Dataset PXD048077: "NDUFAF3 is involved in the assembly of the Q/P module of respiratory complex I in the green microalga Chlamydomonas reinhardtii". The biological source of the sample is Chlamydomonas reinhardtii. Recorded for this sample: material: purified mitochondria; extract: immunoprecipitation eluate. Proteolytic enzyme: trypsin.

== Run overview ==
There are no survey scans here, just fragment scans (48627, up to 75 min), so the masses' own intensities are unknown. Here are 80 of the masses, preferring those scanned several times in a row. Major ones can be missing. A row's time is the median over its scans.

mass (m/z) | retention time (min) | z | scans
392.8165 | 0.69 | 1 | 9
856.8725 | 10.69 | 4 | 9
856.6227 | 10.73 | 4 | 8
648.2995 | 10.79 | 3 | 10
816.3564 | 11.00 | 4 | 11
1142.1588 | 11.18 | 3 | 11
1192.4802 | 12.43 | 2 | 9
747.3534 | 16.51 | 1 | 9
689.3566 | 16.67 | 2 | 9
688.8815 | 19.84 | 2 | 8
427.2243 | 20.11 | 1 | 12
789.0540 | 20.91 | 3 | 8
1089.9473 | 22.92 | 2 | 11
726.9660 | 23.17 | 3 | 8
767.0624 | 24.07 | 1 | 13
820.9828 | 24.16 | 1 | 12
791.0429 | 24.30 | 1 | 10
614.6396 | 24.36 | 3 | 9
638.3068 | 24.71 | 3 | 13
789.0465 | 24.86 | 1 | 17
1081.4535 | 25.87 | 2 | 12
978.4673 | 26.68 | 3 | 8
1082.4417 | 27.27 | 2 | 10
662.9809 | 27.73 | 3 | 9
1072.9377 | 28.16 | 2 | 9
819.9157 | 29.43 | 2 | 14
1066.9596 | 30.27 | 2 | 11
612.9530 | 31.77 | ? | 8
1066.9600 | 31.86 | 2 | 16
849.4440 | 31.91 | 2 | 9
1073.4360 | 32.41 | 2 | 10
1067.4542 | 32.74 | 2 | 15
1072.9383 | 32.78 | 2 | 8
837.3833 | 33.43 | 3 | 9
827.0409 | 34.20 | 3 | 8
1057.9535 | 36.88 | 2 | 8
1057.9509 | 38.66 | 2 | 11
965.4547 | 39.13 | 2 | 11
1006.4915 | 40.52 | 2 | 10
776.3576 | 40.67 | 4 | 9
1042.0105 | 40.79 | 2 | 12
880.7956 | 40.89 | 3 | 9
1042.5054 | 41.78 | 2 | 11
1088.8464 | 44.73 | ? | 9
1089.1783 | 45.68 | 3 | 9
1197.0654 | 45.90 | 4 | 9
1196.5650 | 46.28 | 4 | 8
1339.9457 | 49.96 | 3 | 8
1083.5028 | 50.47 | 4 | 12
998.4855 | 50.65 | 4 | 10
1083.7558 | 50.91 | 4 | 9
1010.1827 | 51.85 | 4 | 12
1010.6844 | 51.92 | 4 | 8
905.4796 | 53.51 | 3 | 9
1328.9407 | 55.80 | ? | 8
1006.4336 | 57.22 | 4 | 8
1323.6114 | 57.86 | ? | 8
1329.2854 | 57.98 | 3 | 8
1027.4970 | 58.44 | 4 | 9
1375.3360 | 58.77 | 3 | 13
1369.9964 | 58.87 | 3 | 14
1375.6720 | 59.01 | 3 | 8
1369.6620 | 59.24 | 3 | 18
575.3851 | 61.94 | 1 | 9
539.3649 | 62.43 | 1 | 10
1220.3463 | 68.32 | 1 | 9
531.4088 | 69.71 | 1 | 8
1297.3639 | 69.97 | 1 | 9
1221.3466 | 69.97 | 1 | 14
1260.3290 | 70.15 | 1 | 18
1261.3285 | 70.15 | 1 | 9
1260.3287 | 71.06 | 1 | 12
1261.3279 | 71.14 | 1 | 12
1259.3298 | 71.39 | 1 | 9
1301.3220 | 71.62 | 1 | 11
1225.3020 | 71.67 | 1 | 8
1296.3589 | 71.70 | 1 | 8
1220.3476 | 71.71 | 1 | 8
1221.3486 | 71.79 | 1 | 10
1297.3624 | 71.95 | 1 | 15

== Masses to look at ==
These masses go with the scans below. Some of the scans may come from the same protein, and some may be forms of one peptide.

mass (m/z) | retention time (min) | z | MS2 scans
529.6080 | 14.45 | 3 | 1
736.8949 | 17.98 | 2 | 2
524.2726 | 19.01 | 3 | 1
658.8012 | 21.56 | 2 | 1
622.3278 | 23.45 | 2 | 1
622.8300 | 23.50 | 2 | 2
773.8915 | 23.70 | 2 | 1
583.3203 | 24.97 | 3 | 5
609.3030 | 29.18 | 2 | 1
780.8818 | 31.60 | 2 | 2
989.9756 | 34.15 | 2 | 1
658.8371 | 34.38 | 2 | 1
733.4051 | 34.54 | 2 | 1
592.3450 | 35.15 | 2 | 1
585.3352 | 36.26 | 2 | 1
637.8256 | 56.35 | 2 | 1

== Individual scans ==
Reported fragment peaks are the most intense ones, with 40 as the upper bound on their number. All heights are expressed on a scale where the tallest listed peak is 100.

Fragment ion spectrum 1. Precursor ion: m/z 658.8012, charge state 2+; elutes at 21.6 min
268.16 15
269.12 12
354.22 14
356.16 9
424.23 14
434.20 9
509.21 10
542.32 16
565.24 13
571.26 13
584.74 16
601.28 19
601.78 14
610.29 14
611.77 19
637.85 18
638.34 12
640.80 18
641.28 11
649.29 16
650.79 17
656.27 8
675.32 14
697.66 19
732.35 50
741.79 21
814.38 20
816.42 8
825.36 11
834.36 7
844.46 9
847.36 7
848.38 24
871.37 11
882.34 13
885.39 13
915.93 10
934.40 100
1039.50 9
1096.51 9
Top hit: NPGISDGEWNAR via the M+1 peak
Confidence: 0.65
Runners-up: N(+0.98)PGISDGEWNAR (confidence 0.30)
The extra dalton could be deamidation or an isotope peak.
Peaks accounted for (first sequence):
268.16  internal PGI
269.12  b3
601.28  y11^2
641.28  b7
649.29  p-18^2
675.32  y5
732.35  y6
847.36  y7
934.40  y8

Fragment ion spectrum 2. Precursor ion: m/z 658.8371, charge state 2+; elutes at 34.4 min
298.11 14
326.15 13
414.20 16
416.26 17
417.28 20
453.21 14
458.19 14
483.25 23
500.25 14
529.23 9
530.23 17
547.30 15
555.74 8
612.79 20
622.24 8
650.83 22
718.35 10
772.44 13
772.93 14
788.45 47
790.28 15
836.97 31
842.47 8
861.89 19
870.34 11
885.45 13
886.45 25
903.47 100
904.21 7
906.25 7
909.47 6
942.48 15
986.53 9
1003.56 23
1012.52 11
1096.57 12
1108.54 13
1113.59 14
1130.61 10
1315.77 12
Top hit: DAQVDQIMQLR
Confidence: 0.99
Peaks accounted for:
298.11  b3-17
414.20  b4
416.26  y3
529.23  b5
547.30  y4
788.45  y6
885.45  y7-18
886.45  y7-17
903.47  y7
1113.59  y9-17
1130.61  y9

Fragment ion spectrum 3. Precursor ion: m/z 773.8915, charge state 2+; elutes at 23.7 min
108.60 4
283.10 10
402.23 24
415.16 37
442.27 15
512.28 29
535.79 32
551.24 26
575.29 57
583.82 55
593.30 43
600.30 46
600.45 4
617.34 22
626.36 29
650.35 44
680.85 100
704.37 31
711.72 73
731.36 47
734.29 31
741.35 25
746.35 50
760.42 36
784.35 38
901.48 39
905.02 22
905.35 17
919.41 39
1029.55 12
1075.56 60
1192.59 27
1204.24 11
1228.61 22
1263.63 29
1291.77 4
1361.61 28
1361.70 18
Top hit: SVPAYQAVSSDPAVR
Confidence: 0.90
Peaks accounted for:
442.27  y4
680.85  y13^2
731.36  y7
901.48  y9
1029.55  y10
1192.59  y11
1263.63  y12

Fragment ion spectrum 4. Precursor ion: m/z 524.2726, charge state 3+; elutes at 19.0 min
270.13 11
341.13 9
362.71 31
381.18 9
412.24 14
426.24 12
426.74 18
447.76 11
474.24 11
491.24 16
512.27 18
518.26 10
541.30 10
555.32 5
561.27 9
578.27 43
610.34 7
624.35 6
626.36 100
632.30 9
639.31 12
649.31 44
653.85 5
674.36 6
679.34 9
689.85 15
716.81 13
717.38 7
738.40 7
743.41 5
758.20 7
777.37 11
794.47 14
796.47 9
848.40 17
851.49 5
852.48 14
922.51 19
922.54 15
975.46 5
Top hit: AVRDALPAGAASGMQR
Confidence: 0.90
Peaks accounted for:
426.24  b9^2
491.24  y4
578.27  y5
626.36  b6
649.31  y6
689.85  b15-18^2
777.37  y8
848.40  y9
851.49  b9
922.51  b10

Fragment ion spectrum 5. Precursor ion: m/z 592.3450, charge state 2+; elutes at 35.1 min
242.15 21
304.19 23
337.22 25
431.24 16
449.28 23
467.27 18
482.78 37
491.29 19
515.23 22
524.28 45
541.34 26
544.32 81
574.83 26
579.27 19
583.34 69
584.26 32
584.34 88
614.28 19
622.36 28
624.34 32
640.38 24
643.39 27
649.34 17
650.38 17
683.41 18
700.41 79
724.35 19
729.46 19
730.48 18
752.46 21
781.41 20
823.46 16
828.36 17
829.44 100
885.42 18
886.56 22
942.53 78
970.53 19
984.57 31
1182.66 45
Top hit: QLLEGVLQGAR
Confidence: 0.99
Peaks accounted for:
242.15  b2
337.22  b3-18
431.24  y4
524.28  b5-17
544.32  y5
583.34  p-18^2
622.36  b6-18
643.39  y6
700.41  y7
829.44  y8
942.53  y9

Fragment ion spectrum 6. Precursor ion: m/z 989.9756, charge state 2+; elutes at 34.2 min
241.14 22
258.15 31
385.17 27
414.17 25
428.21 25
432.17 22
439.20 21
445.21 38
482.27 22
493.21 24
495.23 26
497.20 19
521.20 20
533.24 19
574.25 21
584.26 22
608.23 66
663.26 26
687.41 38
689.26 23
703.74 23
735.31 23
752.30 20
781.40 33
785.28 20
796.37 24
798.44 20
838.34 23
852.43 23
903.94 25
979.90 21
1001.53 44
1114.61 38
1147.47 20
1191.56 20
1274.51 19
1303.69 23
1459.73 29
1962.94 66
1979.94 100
Top hit: SSSQMSAGELDAQLQAVEK
Confidence: 0.90
Peaks accounted for:
258.15  y2-18
428.21  internal LDAQ
493.21  a5
521.20  b5
608.23  b6
687.41  y6
798.44  y7-17
1001.53  y9
1114.61  y10
1147.47  b12-17
1274.51  b13-18

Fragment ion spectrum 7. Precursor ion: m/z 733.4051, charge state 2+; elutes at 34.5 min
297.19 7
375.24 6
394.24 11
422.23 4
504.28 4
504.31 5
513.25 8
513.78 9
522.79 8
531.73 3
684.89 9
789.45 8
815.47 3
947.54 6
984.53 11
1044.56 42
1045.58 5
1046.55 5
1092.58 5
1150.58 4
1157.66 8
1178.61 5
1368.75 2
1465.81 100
Top hit: PPNIPGTLTAESLR
Confidence: 0.99
Peaks accounted for:
375.24  y3
504.28  y4
513.78  y10-18^2
522.79  y10^2
684.89  y13^2
789.45  y7
1044.56  y10
1157.66  y11
1178.61  b12
1368.75  y13

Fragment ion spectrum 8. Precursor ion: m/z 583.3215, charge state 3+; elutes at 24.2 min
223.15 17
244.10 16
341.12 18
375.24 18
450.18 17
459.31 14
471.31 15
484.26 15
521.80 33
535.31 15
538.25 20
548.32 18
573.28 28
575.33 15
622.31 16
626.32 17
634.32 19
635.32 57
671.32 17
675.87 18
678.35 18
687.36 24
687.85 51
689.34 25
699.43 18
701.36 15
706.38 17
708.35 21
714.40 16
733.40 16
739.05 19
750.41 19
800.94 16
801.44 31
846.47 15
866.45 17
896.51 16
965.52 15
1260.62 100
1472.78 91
Top hit: FKVLPEAEKAPYEAR
Confidence: 0.99
Peaks accounted for:
375.24  b3
521.80  b9^2
548.32  b10-18^2
573.28  y10-18^2
635.32  y5
678.35  y12-18^2
687.36  y12^2
800.94  y14^2
1260.62  y11
1472.78  y13

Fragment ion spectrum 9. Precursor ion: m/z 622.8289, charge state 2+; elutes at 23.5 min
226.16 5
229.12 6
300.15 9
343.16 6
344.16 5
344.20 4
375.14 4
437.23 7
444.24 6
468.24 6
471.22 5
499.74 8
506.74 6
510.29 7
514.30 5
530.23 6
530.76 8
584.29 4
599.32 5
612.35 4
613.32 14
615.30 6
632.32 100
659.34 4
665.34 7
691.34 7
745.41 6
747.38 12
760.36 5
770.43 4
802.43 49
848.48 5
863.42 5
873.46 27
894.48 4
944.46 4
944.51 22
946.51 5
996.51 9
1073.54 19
Top hit: AVEAAGLPC(+57.02)TVR via the M+1 peak
Confidence: 0.99
Peaks accounted for:
229.12  internal VE
300.15  b3
437.23  y8^2
612.35  b7
613.32  p-18^2
615.30  y5-17
632.32  y5
745.41  y6
802.43  y7
873.46  y8
944.51  y9
1073.54  y10

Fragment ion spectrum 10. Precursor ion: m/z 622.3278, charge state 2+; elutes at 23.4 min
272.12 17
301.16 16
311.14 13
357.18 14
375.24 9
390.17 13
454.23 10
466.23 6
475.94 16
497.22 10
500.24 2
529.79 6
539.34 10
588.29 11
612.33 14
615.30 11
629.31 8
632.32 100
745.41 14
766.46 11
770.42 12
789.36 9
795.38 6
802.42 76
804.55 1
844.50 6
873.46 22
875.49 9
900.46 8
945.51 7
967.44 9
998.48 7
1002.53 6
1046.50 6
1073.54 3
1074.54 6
Top hit: AVEAAGLPC(+57.02)TVR
Confidence: 0.99
Peaks accounted for:
272.12  internal EAA
375.24  y3
612.33  b7
615.30  y5-17
632.32  y5
745.41  y6
802.42  y7
873.46  y8
1073.54  y10

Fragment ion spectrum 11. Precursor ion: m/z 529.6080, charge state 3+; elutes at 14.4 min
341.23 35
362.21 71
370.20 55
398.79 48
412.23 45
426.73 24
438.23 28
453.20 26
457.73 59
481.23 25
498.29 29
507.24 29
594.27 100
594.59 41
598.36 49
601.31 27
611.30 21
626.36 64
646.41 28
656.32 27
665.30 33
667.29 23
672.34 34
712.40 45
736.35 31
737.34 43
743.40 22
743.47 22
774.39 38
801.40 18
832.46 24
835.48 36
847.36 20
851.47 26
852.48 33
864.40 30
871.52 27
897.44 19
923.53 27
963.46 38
Against scan 4, the neutral mass is about 16.01 Da heavier. Recurring here: that scan's b6 and b9. Moved by the same mass: that scan's y4 to 507.24, y5 to 594.27, y6 to 665.30, y9 to 864.40.
Top hit: AVRDALPAGAASGM(+15.99)QR
Confidence: 0.90
Peaks accounted for:
362.21  b7^2
481.23  y10^2
507.24  y4
594.27  y5
598.36  a6
601.31  y6-64
626.36  b6
665.30  y6
672.34  y7-64
736.35  y7
847.36  y9-17
851.47  b9
864.40  y9

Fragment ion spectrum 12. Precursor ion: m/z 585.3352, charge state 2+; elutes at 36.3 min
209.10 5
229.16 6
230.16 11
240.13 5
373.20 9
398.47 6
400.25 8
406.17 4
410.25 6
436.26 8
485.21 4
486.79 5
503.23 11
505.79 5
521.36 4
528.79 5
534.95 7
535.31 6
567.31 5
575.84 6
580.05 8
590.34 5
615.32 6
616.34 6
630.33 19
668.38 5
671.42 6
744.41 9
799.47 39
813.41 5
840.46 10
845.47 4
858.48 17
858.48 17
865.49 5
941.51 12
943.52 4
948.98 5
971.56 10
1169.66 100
Top hit: TPLPQFEKPL
Confidence: 0.75
Peaks accounted for:
616.34  y5-17
813.41  b7
840.46  y7-18
858.48  y7
941.51  b8
971.56  y8
1169.66  p

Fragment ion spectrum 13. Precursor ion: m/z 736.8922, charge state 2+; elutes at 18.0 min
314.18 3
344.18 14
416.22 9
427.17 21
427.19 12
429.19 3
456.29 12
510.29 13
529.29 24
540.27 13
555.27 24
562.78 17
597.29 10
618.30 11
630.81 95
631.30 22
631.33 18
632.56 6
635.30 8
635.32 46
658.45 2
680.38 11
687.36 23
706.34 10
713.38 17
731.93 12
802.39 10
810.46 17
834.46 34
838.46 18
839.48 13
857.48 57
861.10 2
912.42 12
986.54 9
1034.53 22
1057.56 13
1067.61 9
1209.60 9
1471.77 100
Top hit: VLPEAEKAPYEAR
Confidence: 0.99
Peaks accounted for:
510.29  b5
555.27  internal PEAEK
618.30  y5-17
630.81  y11^2
635.32  y5
687.36  y12^2
706.34  y6
834.46  y7
838.46  b8
1034.53  y9
1209.60  b11-18

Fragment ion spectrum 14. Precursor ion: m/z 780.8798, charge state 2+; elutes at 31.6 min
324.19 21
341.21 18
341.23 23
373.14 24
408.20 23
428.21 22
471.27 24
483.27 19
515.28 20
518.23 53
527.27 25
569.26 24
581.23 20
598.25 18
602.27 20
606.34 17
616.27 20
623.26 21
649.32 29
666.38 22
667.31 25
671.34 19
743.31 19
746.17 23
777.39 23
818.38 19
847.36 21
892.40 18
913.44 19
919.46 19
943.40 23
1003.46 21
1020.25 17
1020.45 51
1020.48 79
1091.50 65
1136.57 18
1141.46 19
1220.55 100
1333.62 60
Top hit: NLIEAQDEIQEMK
Confidence: 0.99
Peaks accounted for:
324.19  b3-17
341.21  b3
518.23  y4-17
602.27  y10-17^2
667.31  y11^2
777.39  y6
892.40  y7
913.44  b8
1003.46  y8-17
1020.48  y8
1091.50  y9
1136.57  b10-18
1220.55  y10
1333.62  y11

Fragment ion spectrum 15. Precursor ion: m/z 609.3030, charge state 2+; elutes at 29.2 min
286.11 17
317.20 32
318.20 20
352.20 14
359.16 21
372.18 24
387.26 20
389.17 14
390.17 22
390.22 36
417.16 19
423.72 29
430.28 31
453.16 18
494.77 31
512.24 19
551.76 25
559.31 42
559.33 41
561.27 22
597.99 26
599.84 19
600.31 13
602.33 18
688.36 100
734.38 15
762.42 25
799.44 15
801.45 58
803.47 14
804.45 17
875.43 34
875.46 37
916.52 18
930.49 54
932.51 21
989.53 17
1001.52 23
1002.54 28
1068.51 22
Top hit: DTAELEELAAR
Confidence: 0.99
Peaks accounted for:
372.18  internal ELE
417.16  b4
430.28  y4
512.24  b5-18
559.31  y5
600.31  p-18^2
688.36  y6
801.45  y7
930.49  y8
1001.52  y9

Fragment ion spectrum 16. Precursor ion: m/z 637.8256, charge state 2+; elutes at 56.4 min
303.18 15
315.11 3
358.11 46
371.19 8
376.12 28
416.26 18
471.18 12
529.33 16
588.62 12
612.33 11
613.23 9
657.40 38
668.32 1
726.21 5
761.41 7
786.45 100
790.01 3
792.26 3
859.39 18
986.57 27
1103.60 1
Top hit: (+42.01)-MDSIEQLLQR
Confidence: 0.99
Peaks accounted for:
303.18  y2
358.11  b3-18
376.12  b3
416.26  y3
657.40  y5
786.45  y6
859.39  b7
986.57  y8

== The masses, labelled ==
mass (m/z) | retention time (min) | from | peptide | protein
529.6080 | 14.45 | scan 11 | AVRDALPAGAASGM(+15.99)QR | HMG box domain-containing protein (A0A2K3CP12)
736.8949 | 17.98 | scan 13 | VLPEAEKAPYEAR | HMG box domain-containing protein (A0A2K3CP12)
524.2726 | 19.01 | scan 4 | AVRDALPAGAASGMQR | HMG box domain-containing protein (A0A2K3CP12)
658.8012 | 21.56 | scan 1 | NPGISDGEWNAR via the M+1 peak (uncertain) | Radical SAM core domain-containing protein (A0A2K3E7K7)
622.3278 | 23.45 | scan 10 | AVEAAGLPC(+57.02)TVR | Radical SAM core domain-containing protein (A0A2K3E7K7)
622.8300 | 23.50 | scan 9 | AVEAAGLPC(+57.02)TVR via the M+1 peak | Radical SAM core domain-containing protein (A0A2K3E7K7)
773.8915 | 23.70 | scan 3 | SVPAYQAVSSDPAVR | Uncharacterized protein (A0A2K3D154)
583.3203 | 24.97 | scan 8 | FKVLPEAEKAPYEAR | HMG box domain-containing protein (A0A2K3CP12)
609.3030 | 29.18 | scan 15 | DTAELEELAAR | Radical SAM core domain-containing protein (A0A2K3E7K7)
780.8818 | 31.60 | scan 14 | NLIEAQDEIQEMK | Cilia- and flagella-associated protein 58 central coiled coil domain-containing protein (A8HUA7)
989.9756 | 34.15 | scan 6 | SSSQMSAGELDAQLQAVEK | Uncharacterized protein (A0A2K3D154)
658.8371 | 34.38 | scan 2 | DAQVDQIMQLR | Cilia- and flagella-associated protein 58 central coiled coil domain-containing protein (A8HUA7)
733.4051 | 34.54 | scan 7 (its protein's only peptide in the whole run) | PPNIPGTLTAESLR | MORN repeat-containing protein 3 (A0A2K3DJP7) (rests on one peptide)
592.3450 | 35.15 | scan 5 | QLLEGVLQGAR | Radical SAM core domain-containing protein (A0A2K3E7K7)
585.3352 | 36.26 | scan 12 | TPLPQFEKPL (uncertain) | Radical SAM core domain-containing protein (A0A2K3E7K7), if the peptide is right
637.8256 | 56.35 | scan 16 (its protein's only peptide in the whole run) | (+42.01)-MDSIEQLLQR | Uncharacterized protein (A0A2K3DGB3) (rests on one peptide)

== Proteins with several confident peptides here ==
- Scans 1, 5, 9, 10 and 15: 4 peptides of Radical SAM core domain-containing protein (CHLRE_01g043000v5, A0A2K3E7K7). These scans cover residues 408-419, 451-461, 471-481 and 752-763 of its 793 residues. Scan 12 may belong here too.
- Scans 2 and 14: 2 peptides of Cilia- and flagella-associated protein 58 central coiled coil domain-containing protein (CHLRE_13g584400v5, A8HUA7). These scans cover residues 166-176 and 507-519 of its 868 residues.
- Scans 3 and 6: 2 peptides of Uncharacterized protein (CHLRE_13g591951v5, A0A2K3D154). These scans cover residues 349-363 and 412-430 of its 434 residues.
- Scans 4, 8, 11 and 13: 3 peptides of HMG box domain-containing protein (CHLRE_17g702650v5, A0A2K3CP12). These scans cover residues 263-278 and 290-304 of its 403 residues.